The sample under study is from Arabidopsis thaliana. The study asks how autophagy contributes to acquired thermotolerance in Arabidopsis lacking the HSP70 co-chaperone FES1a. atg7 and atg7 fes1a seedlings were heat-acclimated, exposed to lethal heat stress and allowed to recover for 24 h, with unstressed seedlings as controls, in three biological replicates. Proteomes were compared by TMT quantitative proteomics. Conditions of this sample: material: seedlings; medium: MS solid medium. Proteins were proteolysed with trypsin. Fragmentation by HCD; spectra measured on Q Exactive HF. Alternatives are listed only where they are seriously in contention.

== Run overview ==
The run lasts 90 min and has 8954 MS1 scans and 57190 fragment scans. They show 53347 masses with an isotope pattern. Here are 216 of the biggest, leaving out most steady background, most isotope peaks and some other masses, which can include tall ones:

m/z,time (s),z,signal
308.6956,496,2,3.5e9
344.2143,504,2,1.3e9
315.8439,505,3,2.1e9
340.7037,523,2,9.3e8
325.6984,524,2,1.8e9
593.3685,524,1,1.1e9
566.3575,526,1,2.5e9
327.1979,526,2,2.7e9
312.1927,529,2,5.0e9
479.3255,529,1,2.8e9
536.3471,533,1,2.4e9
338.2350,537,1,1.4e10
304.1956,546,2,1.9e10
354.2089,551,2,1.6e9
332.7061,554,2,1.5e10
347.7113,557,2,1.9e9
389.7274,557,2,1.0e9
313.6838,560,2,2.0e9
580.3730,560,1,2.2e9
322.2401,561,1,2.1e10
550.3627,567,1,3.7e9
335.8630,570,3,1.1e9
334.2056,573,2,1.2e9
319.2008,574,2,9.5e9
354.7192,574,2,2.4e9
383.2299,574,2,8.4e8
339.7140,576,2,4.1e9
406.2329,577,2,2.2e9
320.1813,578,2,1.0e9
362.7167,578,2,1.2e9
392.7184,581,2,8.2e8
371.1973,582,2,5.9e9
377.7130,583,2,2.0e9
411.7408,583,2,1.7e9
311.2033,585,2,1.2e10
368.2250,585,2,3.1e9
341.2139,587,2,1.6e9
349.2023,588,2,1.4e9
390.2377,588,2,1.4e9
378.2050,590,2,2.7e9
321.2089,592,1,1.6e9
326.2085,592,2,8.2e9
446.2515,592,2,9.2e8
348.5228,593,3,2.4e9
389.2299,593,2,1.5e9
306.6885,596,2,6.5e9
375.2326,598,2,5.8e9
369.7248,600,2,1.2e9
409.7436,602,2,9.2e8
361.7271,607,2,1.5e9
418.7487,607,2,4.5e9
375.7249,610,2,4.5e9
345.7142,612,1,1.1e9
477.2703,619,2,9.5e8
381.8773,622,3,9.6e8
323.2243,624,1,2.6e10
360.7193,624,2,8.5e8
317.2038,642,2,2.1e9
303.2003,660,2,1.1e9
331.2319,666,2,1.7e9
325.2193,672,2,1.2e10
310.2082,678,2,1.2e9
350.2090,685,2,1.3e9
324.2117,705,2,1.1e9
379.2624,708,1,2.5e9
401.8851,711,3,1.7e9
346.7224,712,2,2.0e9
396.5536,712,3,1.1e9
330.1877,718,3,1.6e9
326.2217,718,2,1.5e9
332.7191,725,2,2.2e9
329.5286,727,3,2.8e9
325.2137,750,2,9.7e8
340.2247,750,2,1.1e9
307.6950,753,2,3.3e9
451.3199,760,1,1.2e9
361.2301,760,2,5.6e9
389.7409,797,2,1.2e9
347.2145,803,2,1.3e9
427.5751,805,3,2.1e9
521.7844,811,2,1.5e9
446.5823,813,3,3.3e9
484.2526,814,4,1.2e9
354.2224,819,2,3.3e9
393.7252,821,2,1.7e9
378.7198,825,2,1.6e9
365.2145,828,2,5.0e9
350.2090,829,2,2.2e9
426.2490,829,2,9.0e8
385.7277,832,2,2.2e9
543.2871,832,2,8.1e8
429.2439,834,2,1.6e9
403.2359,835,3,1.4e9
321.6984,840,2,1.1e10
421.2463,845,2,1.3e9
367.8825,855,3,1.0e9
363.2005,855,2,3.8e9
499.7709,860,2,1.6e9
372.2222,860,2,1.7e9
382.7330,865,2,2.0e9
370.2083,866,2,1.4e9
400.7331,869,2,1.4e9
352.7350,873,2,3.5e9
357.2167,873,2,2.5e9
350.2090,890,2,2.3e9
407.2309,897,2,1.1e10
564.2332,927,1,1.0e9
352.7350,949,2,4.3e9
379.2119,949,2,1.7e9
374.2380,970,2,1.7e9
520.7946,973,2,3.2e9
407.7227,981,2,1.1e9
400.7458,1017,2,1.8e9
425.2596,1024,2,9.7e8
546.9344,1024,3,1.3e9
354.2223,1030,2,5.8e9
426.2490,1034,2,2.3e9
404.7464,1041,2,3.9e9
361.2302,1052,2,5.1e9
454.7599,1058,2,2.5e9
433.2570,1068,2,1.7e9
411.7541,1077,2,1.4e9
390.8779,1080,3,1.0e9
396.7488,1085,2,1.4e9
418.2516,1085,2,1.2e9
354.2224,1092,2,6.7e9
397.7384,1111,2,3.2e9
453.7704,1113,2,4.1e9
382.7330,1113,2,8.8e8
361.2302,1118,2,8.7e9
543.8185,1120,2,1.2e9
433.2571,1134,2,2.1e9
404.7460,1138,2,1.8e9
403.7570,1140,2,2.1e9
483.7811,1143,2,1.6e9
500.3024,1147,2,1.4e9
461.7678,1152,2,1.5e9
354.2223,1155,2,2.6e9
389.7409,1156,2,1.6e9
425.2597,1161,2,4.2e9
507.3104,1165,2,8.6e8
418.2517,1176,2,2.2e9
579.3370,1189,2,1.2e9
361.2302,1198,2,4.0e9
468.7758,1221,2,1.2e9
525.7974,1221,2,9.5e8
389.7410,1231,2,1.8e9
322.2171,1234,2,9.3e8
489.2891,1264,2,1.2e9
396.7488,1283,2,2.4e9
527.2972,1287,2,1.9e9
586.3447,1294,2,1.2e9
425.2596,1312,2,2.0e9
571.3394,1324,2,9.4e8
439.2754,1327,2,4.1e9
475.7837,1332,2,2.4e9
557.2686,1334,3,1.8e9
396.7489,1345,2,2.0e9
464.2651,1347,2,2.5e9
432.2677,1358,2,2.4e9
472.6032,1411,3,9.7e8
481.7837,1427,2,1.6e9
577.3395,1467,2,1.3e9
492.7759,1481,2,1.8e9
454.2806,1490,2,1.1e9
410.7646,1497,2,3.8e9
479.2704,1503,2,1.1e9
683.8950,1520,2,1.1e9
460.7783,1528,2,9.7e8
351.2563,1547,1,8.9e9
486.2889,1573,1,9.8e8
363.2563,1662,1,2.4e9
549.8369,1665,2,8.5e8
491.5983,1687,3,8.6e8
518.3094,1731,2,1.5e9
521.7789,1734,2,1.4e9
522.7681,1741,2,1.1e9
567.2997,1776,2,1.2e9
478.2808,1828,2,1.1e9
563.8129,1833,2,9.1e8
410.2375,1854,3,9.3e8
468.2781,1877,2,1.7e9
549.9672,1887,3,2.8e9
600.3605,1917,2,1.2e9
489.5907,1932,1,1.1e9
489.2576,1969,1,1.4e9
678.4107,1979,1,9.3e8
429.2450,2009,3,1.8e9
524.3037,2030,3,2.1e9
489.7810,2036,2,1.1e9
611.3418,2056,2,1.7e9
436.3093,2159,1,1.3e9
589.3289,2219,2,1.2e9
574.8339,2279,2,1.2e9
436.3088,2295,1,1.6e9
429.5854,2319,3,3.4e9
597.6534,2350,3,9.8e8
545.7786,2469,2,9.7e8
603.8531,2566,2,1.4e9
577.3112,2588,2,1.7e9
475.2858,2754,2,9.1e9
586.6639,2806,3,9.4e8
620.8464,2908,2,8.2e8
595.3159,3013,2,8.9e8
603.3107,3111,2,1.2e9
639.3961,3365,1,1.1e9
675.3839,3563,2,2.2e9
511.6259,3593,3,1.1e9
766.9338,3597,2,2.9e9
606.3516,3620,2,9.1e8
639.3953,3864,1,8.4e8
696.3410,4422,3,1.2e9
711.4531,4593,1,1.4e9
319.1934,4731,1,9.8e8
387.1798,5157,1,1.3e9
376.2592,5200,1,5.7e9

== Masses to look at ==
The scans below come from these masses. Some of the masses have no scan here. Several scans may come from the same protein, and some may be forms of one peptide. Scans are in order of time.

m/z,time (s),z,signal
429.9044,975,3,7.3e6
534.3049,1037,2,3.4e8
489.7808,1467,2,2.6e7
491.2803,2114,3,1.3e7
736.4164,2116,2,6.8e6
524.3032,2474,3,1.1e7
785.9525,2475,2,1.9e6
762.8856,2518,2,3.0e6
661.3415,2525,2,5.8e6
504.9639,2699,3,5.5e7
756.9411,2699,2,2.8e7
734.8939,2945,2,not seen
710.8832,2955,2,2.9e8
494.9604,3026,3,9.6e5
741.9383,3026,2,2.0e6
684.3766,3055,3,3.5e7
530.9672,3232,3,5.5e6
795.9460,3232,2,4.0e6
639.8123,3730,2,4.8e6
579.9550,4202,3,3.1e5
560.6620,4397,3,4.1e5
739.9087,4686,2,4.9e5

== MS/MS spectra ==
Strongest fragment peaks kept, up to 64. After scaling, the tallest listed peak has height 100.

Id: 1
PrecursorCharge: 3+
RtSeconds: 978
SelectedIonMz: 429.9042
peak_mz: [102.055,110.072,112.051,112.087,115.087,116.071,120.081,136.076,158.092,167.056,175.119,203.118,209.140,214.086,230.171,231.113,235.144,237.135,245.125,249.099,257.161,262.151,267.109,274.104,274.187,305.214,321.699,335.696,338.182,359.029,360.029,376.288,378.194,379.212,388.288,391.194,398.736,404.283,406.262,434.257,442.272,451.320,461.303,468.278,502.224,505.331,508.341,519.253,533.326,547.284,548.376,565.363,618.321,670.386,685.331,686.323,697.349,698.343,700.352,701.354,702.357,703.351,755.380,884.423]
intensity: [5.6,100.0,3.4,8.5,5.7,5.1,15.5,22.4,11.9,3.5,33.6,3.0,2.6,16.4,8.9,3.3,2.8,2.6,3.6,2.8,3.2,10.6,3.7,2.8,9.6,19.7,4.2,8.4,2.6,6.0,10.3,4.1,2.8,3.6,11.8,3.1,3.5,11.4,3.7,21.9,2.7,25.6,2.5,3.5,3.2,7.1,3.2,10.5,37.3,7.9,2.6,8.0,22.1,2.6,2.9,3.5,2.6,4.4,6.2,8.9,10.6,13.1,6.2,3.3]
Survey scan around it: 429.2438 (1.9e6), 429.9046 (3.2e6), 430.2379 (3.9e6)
Top hit: [+304.2071]-EVHASGEVR
Assignment confidence: secure
Source protein: Serine/threonine-protein kinase SRK2A (SRK2A, P43291)
Peak annotations:
- 110.072: Imm-H
- 533.326: b2
- 175.119: y1
- 618.321: y6
- 434.257: b1
- 305.214: tag ion
- 158.092: y1-NH3
- 274.187: y2
- 112.087: Imm-R-NH3
- 335.696: b3 2+
- 547.284: y5
- 505.331: a2
- 755.380: y7
- 102.055: Imm-E
- 406.262: a1
- 257.161: y2-NH3
- 378.194: y7 2+
- 274.104: internal-SGE
- 670.386: b3
- 209.140: internal-VH-CO
- 237.135: internal-VH

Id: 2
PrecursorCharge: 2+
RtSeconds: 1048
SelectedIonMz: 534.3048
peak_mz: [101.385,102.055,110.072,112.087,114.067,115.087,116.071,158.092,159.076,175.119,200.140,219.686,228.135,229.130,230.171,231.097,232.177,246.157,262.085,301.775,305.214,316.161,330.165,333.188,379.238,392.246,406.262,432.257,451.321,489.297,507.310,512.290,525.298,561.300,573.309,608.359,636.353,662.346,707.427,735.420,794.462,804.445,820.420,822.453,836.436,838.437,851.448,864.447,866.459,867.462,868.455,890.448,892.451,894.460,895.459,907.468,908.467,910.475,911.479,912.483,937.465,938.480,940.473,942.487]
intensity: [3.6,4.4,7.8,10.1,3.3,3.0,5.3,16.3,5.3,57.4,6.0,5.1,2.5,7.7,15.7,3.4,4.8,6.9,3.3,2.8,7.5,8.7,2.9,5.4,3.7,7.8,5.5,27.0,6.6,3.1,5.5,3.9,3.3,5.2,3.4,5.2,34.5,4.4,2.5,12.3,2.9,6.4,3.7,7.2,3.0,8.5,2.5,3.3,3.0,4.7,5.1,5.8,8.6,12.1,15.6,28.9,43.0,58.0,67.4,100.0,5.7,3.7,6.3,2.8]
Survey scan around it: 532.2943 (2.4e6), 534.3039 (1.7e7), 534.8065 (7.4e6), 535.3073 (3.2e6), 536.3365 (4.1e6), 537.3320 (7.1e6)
Top hit: [+304.2071]-TTEVSAR
Assignment confidence: secure
Source protein: 5-methyltetrahydropteroyltriglutamate--homocysteine methyltransferase 2 (MS2, Q9SRV5)
Peak annotations:
- 175.119: y1
- 636.353: b3
- 432.257: y4
- 158.092: y1-NH3
- 735.420: b4
- 112.087: Imm-R-NH3
- 316.161: y3-NH3
- 229.130: y2-NH3
- 305.214: tag ion
- 822.453: b5
- 246.157: y2
- 804.445: b5-H2O
- 406.262: b1
- 507.310: b2
- 333.188: y3
- 561.300: y5
- 608.359: a3
- 102.055: Imm-E
- 662.346: y6
- 525.298: p-H2O 2+
- 489.297: b2-H2O
- 330.165: internal-TEV
- 794.462: a5
- 707.427: a4

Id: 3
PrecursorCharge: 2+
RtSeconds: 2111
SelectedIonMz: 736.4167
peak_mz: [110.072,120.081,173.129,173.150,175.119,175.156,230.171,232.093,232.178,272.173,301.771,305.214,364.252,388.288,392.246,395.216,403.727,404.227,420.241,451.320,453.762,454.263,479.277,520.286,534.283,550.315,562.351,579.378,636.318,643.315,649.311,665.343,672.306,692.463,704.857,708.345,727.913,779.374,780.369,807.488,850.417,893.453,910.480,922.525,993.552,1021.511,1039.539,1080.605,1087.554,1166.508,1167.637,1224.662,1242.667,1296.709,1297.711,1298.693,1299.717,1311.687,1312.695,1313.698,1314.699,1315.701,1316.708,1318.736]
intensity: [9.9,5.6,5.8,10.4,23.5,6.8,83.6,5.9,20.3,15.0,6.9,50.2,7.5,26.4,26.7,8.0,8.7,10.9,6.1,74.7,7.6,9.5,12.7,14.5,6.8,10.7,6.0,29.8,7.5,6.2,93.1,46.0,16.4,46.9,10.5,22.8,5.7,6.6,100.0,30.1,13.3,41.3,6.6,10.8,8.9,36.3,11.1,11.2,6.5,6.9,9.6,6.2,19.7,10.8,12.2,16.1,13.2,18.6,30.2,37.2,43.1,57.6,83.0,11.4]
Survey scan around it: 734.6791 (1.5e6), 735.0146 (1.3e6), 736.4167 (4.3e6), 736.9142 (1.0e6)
Top hit: [+304.2071]-SSADDLQK[+304.2071]
Assignment confidence: secure
Source protein: 5-methyltetrahydropteroyltriglutamate--homocysteine methyltransferase 2 (MS2, Q9SRV5)
Peak annotations:
- 780.369: b5
- 451.320: y1
- 305.214: tag ion
- 692.463: y3
- 665.343: b4
- 893.453: b6
- 1021.511: b7
- 807.488: y4
- 579.378: y2
- 392.246: b1
- 479.277: b2
- 922.525: y5
- 550.315: b3
- 993.552: y6
- 364.252: a1
- 562.351: y2-NH3

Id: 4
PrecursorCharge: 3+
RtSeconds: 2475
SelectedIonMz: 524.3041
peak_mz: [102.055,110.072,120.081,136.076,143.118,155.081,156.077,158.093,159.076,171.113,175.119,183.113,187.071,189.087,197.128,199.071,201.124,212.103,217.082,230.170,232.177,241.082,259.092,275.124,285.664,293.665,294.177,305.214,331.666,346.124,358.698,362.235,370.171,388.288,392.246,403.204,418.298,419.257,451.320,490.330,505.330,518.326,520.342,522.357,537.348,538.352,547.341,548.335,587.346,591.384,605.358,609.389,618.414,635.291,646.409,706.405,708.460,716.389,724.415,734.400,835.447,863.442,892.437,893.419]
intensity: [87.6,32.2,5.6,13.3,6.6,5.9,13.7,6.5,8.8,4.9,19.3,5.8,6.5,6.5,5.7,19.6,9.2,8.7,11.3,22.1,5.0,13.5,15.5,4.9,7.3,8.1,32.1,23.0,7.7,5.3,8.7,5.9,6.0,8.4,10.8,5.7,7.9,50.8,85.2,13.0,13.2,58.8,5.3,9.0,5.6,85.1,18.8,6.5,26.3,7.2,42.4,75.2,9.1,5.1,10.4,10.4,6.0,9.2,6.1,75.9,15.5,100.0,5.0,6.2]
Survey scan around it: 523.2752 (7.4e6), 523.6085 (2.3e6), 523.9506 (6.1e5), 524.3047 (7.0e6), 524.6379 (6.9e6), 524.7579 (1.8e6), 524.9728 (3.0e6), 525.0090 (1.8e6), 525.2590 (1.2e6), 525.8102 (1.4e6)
Top hit: [+304.2071]-NVSEEVASK[+304.2071]
Assignment confidence: secure
Source protein: Triosephosphate isomerase, chloroplastic (TIM, Q9SKP6)
Peak annotations:
- 863.442: b5
- 102.055: Imm-E
- 451.320: y1
- 538.352: y2
- 734.400: b4
- 609.389: y3
- 518.326: b2
- 419.257: b1
- 605.358: b3
- 587.346: b3-H2O
- 305.214: tag ion
- 199.071: internal-SE-H2O
- 259.092: internal-EE
- 835.447: a5
- 241.082: internal-EE-H2O
- 490.330: a2
- 217.082: internal-SE
- 706.405: a4
- 716.389: b4-H2O
- 159.076: internal-AS
- 143.118: internal-VA-CO
- 189.087: internal-SE-CO
- 708.460: y4
- 520.342: y2-H2O
- 346.124: internal-SEE
- 171.113: internal-VA

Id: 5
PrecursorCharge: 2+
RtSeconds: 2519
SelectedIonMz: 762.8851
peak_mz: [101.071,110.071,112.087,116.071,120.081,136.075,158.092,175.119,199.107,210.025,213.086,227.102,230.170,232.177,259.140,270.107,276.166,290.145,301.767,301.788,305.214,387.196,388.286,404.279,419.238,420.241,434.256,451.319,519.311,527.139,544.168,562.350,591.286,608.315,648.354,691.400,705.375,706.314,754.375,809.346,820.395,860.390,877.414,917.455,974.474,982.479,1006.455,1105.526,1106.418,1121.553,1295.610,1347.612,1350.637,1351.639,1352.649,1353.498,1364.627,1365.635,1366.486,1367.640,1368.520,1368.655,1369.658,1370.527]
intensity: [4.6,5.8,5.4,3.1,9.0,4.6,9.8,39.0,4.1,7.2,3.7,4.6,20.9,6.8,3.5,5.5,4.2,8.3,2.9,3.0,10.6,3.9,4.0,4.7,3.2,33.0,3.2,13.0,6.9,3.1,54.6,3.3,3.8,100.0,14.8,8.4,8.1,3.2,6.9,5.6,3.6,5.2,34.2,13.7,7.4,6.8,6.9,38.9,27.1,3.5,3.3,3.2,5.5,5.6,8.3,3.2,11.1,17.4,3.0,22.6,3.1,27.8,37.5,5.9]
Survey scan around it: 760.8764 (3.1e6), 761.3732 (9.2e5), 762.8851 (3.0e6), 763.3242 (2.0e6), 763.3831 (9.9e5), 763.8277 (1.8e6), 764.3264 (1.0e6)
Top hit: [+304.2071]-DVEGPDGFQTR
Assignment confidence: secure
Source protein: Aquaporin PIP2-3 (PIP2-3, P30302)
Peak annotations:
- 608.315: y5
- 175.119: y1
- 1105.526: y10
- 877.414: y8
- 420.241: b1
- 648.354: b3
- 917.455: b6
- 305.214: tag ion
- 158.092: y1-NH3
- 120.081: Imm-F
- 1352.649: b10 iso2
- 705.375: b4
- 974.474: b7
- 519.311: b2
- 754.375: p-NH3 2+
- 1006.455: y9
- 1351.639: b10 iso1
- 1350.637: b10
- 270.107: internal-GPD
- 112.087: Imm-R-NH3
- 860.390: y8-NH3
- 101.071: Imm-Q
- 276.166: y2
- 387.196: y3-NH3
- 591.286: y5-NH3
- 213.086: internal-PD
- 820.395: y7
- 1121.553: b8
- 259.140: y2-NH3
- 706.314: y6-NH3

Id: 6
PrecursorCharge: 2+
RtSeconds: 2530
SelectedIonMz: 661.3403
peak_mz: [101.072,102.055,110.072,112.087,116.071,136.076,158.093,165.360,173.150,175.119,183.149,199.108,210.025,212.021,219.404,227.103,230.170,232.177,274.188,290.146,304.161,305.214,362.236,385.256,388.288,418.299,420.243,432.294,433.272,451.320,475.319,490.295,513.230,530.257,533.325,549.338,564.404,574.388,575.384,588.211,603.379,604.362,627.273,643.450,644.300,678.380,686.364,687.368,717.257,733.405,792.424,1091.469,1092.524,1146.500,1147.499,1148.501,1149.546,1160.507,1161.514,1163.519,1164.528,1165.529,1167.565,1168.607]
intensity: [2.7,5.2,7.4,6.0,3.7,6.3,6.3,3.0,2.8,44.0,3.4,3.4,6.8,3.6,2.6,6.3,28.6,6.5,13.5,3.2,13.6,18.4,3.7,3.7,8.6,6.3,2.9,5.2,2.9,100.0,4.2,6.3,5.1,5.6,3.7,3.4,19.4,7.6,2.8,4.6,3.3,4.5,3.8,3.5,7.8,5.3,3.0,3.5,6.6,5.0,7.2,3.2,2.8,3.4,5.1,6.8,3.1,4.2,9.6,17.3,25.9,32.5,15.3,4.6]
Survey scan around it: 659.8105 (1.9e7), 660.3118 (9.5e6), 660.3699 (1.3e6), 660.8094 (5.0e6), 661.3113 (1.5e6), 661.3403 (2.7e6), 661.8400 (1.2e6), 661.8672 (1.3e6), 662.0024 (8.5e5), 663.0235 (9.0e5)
Top hit: [+304.2071]-LMENPEER
Assignment confidence: secure
Source protein: hypothetical protein (AXX17_At1g61270, A0A178W1I8)
Peak annotations:
- 175.119: y1
- 305.214: tag ion
- 304.161: y2
- 644.300: y5
- 792.424: b4
- 158.093: y1-NH3
- 418.299: b1
- 112.087: Imm-R-NH3
- 530.257: y4
- 678.380: b3
- 102.055: Imm-E
- 513.230: y4-NH3
- 627.273: y5-NH3
- 549.338: b2

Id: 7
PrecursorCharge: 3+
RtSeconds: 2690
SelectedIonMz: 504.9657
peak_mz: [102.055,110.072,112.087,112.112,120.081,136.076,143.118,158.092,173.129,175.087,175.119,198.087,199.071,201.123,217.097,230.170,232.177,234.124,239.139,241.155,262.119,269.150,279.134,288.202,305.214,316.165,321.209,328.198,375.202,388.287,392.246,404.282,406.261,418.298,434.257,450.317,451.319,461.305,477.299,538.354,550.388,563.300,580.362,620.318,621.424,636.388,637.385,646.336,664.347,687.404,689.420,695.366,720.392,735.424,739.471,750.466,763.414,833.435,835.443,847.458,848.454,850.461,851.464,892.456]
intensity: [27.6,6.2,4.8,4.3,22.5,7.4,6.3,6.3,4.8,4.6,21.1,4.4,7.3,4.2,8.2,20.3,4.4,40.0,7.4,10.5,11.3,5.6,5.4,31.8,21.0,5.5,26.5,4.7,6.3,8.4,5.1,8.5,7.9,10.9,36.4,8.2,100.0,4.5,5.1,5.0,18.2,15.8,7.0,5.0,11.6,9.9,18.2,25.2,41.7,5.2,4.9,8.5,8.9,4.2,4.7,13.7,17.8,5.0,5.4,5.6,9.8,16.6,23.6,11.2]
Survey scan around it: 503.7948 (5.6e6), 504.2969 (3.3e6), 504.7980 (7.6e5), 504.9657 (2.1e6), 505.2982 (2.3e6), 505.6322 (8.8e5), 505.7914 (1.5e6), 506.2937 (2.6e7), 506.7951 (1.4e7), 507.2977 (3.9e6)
Top hit: [+304.2071]-EETVEAVK[+304.2071]
Assignment confidence: secure
Source protein: Large ribosomal subunit protein uL10c (RPL10, Q9FY50)
Peak annotations:
- 451.319: y1
- 664.347: b3
- 434.257: b1
- 102.055: Imm-E
- 646.336: b3-H2O
- 305.214: tag ion
- 550.388: y2
- 763.414: b4
- 563.300: b2
- 750.466: y4
- 621.424: y3
- 892.456: b5
- 406.261: a1
- 735.424: a4

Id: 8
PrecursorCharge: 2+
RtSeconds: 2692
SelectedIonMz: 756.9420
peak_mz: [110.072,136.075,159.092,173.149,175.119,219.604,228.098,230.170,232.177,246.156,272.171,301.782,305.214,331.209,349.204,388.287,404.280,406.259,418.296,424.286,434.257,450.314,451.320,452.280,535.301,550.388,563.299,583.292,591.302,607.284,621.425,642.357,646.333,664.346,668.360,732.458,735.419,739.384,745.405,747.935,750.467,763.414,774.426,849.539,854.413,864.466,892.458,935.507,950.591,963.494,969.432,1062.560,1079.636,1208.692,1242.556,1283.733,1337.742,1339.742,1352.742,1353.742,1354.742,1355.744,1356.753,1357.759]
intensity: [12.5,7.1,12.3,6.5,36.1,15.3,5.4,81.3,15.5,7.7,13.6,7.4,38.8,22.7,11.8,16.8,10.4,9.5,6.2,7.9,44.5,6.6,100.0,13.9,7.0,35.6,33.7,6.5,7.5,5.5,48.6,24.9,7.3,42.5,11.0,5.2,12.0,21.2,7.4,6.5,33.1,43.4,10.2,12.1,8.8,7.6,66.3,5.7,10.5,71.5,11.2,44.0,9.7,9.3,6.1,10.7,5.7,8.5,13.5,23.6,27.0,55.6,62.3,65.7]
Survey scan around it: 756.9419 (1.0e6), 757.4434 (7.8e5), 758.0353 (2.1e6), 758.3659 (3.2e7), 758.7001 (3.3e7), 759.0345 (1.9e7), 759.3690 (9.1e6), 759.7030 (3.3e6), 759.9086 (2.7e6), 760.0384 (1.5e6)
The same neutral mass as scan 7, in a different charge state and at about the same time. Recurring here: that scan's b2, b3, b4, b5, y1, y2, y3 and y4.
Top hit: [+304.2071]-EETVEAVK[+304.2071]
Assignment confidence: secure
Source protein: Large ribosomal subunit protein uL10c (RPL10, Q9FY50)
Peak annotations:
- 451.320: y1
- 963.494: b6
- 892.458: b5
- 621.425: y3
- 434.257: b1
- 1062.560: b7
- 763.414: b4
- 664.346: b3
- 305.214: tag ion
- 550.388: y2
- 563.299: b2
- 750.467: y4
- 849.539: y5
- 735.419: a4
- 950.591: y6
- 406.259: a1
- 864.466: a5
- 745.405: b4-H2O
- 646.333: b3-H2O
- 535.301: a2
- 747.935: p-H2O 2+
- 732.458: y4-H2O

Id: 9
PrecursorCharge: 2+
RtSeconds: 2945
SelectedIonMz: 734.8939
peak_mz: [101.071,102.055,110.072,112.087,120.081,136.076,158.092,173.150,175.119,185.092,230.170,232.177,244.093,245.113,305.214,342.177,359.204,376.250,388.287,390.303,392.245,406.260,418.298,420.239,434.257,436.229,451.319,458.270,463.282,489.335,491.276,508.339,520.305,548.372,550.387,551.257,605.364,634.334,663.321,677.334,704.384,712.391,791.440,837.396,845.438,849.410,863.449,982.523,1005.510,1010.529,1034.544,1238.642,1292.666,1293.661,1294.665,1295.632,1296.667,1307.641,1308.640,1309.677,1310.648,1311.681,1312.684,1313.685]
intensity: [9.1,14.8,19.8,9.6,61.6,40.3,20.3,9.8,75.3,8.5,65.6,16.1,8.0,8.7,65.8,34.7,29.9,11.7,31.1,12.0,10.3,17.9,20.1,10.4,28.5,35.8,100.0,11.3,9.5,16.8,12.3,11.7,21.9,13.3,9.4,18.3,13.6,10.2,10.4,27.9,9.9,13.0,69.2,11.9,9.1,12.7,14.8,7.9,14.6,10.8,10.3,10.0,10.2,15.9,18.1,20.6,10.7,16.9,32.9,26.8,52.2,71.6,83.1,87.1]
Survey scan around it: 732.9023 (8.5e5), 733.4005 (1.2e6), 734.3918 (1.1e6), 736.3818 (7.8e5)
Top hit: [+304.2071]-EQDVSFVPSR via the M+1 peak
Assignment confidence: secure
Source protein: Protein Ycf2 (ycf2-A, P56786)
Peak annotations:
- 175.119: y1
- 791.440: y7
- 305.214: tag ion
- 120.081: Imm-F
- 342.177: y3-NH3
- 359.204: y3
- 434.257: b1
- 677.334: b3
- 158.092: y1-NH3
- 1294.665: b9 iso1
- 406.260: a1
- 1293.661: b9
- 102.055: Imm-E
- 863.449: b5
- 458.270: y4
- 1010.529: b6
- 1034.544: y9
- 112.087: Imm-R-NH3
- 101.071: Imm-Q
- 845.438: b5-H2O
- 982.523: a6

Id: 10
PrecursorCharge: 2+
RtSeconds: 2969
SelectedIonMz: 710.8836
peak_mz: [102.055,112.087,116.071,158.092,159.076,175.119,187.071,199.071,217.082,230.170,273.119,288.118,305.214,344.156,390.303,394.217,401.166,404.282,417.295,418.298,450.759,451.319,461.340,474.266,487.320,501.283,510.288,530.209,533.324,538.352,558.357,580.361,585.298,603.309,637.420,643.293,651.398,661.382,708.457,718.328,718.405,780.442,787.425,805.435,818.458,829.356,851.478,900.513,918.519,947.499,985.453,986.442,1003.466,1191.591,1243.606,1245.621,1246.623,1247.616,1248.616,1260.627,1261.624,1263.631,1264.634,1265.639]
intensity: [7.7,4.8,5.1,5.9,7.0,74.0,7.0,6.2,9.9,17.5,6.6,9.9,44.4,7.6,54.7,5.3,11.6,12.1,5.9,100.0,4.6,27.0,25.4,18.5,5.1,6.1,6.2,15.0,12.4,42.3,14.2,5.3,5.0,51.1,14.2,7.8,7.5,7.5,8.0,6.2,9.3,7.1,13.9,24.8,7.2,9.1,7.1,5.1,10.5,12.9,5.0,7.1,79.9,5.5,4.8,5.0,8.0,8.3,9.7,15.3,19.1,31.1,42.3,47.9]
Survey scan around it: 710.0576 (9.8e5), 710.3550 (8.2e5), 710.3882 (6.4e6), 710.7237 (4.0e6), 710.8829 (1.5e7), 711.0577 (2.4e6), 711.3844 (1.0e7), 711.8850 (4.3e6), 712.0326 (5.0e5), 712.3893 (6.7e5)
Top hit: [+304.2071]-IPSTDEIADR
Assignment confidence: probable
Competing matches: [+304.2071]-IPSSEEIADR - outside chance
Another sequence also explains some of the peaks.
Source protein: 5-methyltetrahydropteroyltriglutamate--homocysteine methyltransferase 2 (MS2, Q9SRV5)
Peak annotations under the best match:
- 418.298: b1
- 1003.466: y9
- 175.119: y1
- 390.303: a1
- 603.309: y5
- 305.214: tag ion
- 474.266: y4
- 530.209: internal-PSTDE
- 947.499: b6
- 401.166: internal-PSTD
- 217.082: internal-TD
- 643.293: internal-PSTDEI
- 102.055: Imm-E
- 344.156: y3-NH3
- 818.458: b5
- 986.442: y9-NH3
- 187.071: internal-AD
- 159.076: internal-AD-CO
- 273.119: y2-NH3
- 199.071: internal-TD-H2O
- 158.092: y1-NH3
- 585.298: y5-H2O
- 985.453: y9-H2O
- 112.087: Imm-R-NH3

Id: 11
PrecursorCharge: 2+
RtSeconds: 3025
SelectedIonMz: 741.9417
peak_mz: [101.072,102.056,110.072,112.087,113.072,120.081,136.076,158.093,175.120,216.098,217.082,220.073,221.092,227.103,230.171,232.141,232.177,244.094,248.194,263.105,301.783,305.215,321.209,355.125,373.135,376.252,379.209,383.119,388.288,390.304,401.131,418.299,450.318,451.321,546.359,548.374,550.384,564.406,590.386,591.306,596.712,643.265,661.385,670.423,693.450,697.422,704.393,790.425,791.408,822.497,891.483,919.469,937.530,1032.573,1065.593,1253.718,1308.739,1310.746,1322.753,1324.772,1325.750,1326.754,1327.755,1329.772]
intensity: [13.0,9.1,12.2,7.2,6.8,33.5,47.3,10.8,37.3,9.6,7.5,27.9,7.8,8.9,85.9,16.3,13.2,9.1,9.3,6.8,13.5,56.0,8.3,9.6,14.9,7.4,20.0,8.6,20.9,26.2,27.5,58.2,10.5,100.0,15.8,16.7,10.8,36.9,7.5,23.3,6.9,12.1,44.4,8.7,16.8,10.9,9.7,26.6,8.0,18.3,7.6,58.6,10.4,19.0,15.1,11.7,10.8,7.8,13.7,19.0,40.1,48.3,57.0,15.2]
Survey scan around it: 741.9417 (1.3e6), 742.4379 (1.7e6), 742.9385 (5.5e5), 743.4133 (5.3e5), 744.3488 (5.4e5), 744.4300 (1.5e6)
Top hit: [+304.2071]-LQDEEIK[+304.2071]
Assignment confidence: probable
Source protein: Cytochrome c6, chloroplastic (PETJ, Q93VA3)
Peak annotations:
- 451.321: y1
- 919.469: b5
- 418.299: b1
- 305.215: tag ion
- 661.385: b3
- 564.406: y2
- 790.425: b4
- 390.304: a1
- 822.497: y4
- 693.450: y3
- 546.359: b2
- 1065.593: y6
- 373.135: internal-QDE
- 101.072: Imm-Q
- 937.530: y5
- 355.125: internal-QDE-H2O
- 102.056: Imm-E
- 891.483: a5

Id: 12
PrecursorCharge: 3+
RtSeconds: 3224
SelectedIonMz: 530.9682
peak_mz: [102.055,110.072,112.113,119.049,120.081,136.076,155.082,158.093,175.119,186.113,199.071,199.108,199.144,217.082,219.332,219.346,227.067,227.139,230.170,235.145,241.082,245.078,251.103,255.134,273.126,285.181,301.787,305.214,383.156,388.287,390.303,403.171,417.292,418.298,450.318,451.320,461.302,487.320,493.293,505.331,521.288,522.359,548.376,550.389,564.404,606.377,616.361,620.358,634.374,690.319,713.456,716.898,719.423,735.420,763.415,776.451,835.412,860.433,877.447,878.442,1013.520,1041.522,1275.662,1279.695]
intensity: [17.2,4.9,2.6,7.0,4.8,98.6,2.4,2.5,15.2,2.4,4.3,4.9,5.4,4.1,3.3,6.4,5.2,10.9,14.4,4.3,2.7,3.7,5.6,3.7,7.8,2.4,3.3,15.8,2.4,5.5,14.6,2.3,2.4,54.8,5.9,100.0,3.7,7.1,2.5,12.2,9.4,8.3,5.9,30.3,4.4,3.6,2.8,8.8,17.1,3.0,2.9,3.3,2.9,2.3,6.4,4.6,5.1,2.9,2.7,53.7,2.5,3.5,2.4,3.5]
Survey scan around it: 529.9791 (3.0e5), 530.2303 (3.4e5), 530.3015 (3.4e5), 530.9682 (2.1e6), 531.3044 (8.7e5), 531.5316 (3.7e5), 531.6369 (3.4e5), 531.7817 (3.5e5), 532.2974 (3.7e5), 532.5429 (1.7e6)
Top hit: [+304.2071]-ISEEDYVK[+304.2071]
Assignment confidence: secure
Source protein: 5-methyltetrahydropteroyltriglutamate--homocysteine methyltransferase 2 (MS2, Q9SRV5)
Peak annotations:
- 451.320: y1
- 136.076: Imm-Y
- 418.298: b1
- 878.442: b5
- 550.389: y2
- 102.055: Imm-E
- 634.374: b3
- 305.214: tag ion
- 390.303: a1
- 505.331: b2
- 487.320: b2-H2O
- 763.415: b4
- 227.067: internal-ED-H2O
- 199.071: internal-SE-H2O
- 217.082: internal-SE
- 245.078: internal-ED
- 606.377: a3
- 713.456: y3
- 860.433: b5-H2O
- 616.361: b3-H2O
- 735.420: a4

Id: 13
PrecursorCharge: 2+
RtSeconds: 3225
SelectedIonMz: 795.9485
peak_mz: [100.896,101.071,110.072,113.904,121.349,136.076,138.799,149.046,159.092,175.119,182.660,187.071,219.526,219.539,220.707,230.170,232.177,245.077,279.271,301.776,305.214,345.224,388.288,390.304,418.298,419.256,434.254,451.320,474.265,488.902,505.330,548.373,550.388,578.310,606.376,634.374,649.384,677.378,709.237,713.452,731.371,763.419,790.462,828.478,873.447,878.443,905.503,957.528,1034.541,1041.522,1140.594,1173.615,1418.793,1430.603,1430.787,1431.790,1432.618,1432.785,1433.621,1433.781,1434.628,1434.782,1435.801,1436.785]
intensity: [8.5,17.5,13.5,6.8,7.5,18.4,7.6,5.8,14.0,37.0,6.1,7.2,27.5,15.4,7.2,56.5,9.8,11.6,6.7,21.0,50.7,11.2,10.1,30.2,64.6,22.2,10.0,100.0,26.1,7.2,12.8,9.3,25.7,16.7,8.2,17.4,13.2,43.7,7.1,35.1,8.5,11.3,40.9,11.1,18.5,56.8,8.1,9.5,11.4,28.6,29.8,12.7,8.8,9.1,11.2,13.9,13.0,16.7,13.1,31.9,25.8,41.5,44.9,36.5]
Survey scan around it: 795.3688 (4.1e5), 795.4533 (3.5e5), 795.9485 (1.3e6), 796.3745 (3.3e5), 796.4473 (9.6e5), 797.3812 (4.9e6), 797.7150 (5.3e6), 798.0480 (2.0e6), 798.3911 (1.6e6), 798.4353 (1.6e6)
The same neutral mass as scan 12, at another charge and at about the same time. Shared peaks include scan 12's b1, b2, b3, b4, b5, y1, y2 and y3.
Top hit: [+304.2071]-ISEEDYVK[+304.2071]
Assignment confidence: secure
Source protein: 5-methyltetrahydropteroyltriglutamate--homocysteine methyltransferase 2 (MS2, Q9SRV5)
Peak annotations:
- 451.320: y1
- 418.298: b1
- 878.443: b5
- 305.214: tag ion
- 713.452: y3
- 390.304: a1
- 550.388: y2
- 136.076: Imm-Y
- 634.374: b3
- 505.330: b2
- 763.419: b4
- 828.478: y4
- 957.528: y5
- 606.376: a3

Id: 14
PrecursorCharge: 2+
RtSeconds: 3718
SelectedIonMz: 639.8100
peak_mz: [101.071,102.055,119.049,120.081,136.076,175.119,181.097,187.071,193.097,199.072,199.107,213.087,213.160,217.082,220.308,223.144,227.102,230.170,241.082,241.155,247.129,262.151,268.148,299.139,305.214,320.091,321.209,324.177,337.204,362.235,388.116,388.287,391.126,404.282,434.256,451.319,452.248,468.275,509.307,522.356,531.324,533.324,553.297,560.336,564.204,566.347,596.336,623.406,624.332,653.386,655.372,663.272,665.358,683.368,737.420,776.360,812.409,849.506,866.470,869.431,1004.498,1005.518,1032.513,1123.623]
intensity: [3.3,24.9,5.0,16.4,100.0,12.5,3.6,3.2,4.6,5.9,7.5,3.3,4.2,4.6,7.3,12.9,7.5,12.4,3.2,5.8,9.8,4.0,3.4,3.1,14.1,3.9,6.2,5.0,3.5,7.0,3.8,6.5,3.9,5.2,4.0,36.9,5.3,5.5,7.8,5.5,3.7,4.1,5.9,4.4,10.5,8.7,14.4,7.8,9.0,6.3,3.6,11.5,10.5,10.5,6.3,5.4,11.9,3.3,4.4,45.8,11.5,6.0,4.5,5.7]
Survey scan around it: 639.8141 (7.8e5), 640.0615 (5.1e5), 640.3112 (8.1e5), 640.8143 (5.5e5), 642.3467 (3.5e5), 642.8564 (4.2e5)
Top hit: [+304.2071]-GFSSEGYID
Assignment confidence: secure
Source protein: 3-oxoacyl-[acyl-carrier-protein] synthase I, chloroplastic (KAS1, P52410)
Peak annotations:
- 136.076: Imm-Y
- 869.431: b6
- 102.055: Imm-E
- 120.081: Imm-F
- 596.336: b3
- 305.214: tag ion
- 812.409: b5
- 665.358: b4-H2O
- 683.368: b4
- 247.129: y2
- 509.307: b2
- 362.235: b1
- 655.372: a4

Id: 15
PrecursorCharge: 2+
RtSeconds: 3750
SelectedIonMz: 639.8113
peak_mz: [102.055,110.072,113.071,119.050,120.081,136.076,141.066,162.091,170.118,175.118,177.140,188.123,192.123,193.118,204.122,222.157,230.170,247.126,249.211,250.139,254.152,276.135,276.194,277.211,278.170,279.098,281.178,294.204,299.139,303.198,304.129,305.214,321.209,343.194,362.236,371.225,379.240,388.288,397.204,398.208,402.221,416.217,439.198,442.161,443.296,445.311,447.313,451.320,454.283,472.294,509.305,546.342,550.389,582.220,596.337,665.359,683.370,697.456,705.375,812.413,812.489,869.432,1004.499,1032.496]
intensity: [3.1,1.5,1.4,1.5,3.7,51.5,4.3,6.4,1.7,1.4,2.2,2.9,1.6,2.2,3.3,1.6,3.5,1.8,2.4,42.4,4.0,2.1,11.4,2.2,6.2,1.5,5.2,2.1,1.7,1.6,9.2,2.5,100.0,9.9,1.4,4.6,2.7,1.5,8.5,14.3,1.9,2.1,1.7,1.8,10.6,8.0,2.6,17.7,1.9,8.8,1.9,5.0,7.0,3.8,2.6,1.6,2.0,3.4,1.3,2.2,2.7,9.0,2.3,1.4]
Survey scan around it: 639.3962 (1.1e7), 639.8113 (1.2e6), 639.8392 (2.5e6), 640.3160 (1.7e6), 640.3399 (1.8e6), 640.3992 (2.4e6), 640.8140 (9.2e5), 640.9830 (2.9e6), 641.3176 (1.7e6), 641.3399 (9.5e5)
Same precursor as scan 14. The peaks in common include that scan's b1, b2, b3, b4, b5, b6 and y2.
Top hit: [+304.2071]-GFSSEGYID
Assignment confidence: probable
Source protein: 3-oxoacyl-[acyl-carrier-protein] synthase I, chloroplastic (KAS1, P52410)
Peak annotations:
- 136.076: Imm-Y
- 869.432: b6
- 120.081: Imm-F
- 102.055: Imm-E
- 596.337: b3
- 305.214: tag ion
- 1004.499: a7
- 812.413: b5
- 683.370: b4
- 509.305: b2
- 247.126: y2
- 665.359: b4-H2O
- 1032.496: b7
- 362.236: b1

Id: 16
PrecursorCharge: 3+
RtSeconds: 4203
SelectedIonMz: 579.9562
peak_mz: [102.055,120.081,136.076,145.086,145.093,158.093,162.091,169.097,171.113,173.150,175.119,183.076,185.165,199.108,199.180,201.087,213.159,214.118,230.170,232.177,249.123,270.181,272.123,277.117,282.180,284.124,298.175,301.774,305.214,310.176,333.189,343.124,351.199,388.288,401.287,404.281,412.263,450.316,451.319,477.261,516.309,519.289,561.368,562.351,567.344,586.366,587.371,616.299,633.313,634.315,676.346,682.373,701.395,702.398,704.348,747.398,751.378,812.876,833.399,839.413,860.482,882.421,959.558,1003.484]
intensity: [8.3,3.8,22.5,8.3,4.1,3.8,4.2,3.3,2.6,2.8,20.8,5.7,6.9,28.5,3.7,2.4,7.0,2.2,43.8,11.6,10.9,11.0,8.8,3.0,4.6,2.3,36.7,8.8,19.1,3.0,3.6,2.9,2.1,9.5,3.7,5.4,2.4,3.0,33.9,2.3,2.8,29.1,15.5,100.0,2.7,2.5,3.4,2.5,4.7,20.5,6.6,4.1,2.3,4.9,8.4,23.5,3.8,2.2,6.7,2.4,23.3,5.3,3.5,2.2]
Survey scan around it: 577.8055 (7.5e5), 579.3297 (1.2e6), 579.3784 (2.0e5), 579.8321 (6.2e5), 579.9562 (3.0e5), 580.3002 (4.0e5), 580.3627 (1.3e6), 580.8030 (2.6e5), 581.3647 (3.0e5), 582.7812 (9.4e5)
Top hit: [+304.2071]-VYDSEYC[+57.0215]DILR via the M+1 peak
Assignment confidence: probable
Source protein: Sucrose synthase 1 (SUS1, P49040)
Peak annotations:
- 136.076: Imm-Y
- 175.119: y1
- 305.214: tag ion
- 102.055: Imm-E
- 676.346: y5
- 404.281: b1
- 682.373: b3
- 158.093: y1-NH3
- 401.287: y3
- 516.309: y4
- 567.344: b2
- 839.413: y6

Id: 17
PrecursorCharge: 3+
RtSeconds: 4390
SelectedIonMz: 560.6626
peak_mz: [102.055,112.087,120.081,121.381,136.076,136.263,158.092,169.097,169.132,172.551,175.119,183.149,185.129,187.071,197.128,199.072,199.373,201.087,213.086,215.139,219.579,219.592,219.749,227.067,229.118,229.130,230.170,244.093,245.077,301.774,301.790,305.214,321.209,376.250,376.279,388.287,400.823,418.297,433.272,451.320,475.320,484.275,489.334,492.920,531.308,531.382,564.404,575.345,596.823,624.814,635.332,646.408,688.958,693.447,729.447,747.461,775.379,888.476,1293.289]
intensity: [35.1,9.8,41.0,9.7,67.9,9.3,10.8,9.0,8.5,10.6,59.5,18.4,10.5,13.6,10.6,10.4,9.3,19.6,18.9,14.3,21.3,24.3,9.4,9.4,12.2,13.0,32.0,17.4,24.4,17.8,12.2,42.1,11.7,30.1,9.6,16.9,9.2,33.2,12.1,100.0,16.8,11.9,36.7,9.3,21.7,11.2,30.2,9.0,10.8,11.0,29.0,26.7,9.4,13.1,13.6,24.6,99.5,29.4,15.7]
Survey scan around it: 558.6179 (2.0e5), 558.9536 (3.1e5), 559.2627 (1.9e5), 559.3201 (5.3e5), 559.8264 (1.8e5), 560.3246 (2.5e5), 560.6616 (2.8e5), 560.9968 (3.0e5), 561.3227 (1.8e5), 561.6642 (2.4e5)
Top hit: [+304.2071]-PEEDLVELK[+304.2071]
Assignment confidence: probable
Source protein: Membrane-anchored ubiquitin-fold protein 4 (MUB4, Q9LSD8)
Peak annotations:
- 451.320: y1
- 775.379: b4
- 305.214: tag ion
- 102.055: Imm-E
- 564.404: y2
- 531.308: b2
- 693.447: y3

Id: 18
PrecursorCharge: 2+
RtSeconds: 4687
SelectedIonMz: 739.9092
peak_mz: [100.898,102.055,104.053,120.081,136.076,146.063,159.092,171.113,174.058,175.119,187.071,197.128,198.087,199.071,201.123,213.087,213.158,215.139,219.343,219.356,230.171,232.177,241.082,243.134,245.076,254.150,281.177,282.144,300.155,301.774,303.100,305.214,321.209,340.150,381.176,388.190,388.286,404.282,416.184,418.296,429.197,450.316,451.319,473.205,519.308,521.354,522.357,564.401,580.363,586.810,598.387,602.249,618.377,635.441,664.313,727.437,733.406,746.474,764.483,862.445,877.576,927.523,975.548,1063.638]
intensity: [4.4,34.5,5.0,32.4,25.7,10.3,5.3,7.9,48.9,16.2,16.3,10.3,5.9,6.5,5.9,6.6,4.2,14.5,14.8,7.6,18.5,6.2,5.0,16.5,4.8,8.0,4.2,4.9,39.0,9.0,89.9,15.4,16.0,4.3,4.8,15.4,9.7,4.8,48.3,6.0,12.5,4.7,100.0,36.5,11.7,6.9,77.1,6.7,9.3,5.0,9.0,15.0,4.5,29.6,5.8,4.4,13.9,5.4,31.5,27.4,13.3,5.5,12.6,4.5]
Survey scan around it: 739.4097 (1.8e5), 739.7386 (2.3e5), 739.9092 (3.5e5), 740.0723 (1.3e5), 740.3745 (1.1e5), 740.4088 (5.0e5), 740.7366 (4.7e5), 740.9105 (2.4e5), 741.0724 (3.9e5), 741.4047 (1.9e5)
Top hit: [+42.0106]-MEIGEIEIAK[+304.2071]
Assignment confidence: secure
Source protein: Uncharacterized protein At1g73380 (At1g73380, Q9FX33)
Peak annotations:
- 451.319: y1
- 303.100: b2
- 522.357: y2
- 174.058: b1
- 416.184: b3
- 300.155: internal-EIG
- 473.205: b4
- 102.055: Imm-E
- 764.483: y4
- 635.441: y3
- 243.134: internal-EI
- 187.071: internal-GE
- 388.190: a3
- 305.214: tag ion
- 602.249: b5
- 215.139: internal-EI-CO
- 429.197: internal-EIGE
- 146.063: a1
- 171.113: internal-IG
- 746.474: y4-H2O
- 104.053: Imm-M
- 282.144: internal-EIG-H2O
- 1063.638: y7

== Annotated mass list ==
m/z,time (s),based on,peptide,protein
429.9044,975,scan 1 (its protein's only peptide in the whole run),[+304.2071]-EVHASGEVR,SRK2A (rests on one peptide)
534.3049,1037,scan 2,[+304.2071]-TTEVSAR,MS2
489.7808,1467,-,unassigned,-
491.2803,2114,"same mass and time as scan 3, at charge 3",[+304.2071]-SSADDLQK[+304.2071],MS2
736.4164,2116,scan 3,[+304.2071]-SSADDLQK[+304.2071],MS2
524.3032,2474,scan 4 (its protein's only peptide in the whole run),[+304.2071]-NVSEEVASK[+304.2071],TIM (rests on one peptide)
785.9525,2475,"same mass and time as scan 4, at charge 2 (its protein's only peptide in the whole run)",[+304.2071]-NVSEEVASK[+304.2071],TIM (rests on one peptide)
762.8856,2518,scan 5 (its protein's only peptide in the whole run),[+304.2071]-DVEGPDGFQTR,PIP2-3 (rests on one peptide)
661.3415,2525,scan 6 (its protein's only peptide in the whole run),[+304.2071]-LMENPEER,hypothetical protein (A0A178W1I8) (rests on one peptide)
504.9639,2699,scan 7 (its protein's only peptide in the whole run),[+304.2071]-EETVEAVK[+304.2071],RPL10 (rests on one peptide)
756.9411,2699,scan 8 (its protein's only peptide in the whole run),[+304.2071]-EETVEAVK[+304.2071],RPL10 (rests on one peptide)
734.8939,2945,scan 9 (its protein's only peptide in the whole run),[+304.2071]-EQDVSFVPSR via the M+1 peak,ycf2-A (rests on one peptide)
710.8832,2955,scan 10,[+304.2071]-IPSTDEIADR,MS2
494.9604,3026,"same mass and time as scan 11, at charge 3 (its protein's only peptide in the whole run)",[+304.2071]-LQDEEIK[+304.2071],PETJ (rests on one peptide)
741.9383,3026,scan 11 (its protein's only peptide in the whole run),[+304.2071]-LQDEEIK[+304.2071],PETJ (rests on one peptide)
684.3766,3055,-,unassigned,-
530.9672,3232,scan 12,[+304.2071]-ISEEDYVK[+304.2071],MS2
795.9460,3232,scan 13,[+304.2071]-ISEEDYVK[+304.2071],MS2
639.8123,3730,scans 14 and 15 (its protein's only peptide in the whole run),[+304.2071]-GFSSEGYID,KAS1 (rests on one peptide)
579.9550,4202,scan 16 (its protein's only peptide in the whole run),[+304.2071]-VYDSEYC[+57.0215]DILR via the M+1 peak,SUS1 (rests on one peptide)
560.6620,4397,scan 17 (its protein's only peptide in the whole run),[+304.2071]-PEEDLVELK[+304.2071],MUB4 (rests on one peptide)
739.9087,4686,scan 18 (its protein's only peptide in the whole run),[+42.0106]-MEIGEIEIAK[+304.2071],Uncharacterized protein At1g73380 (Q9FX33) (rests on one peptide)

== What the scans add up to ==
- Scans 2, 3, 10, 12 and 13: 4 peptides of 5-methyltetrahydropteroyltriglutamate--homocysteine methyltransferase 2 (MS2, Q9SRV5). These scans cover residues 29-36, 413-419, 458-465 and 705-714 of its 765 residues.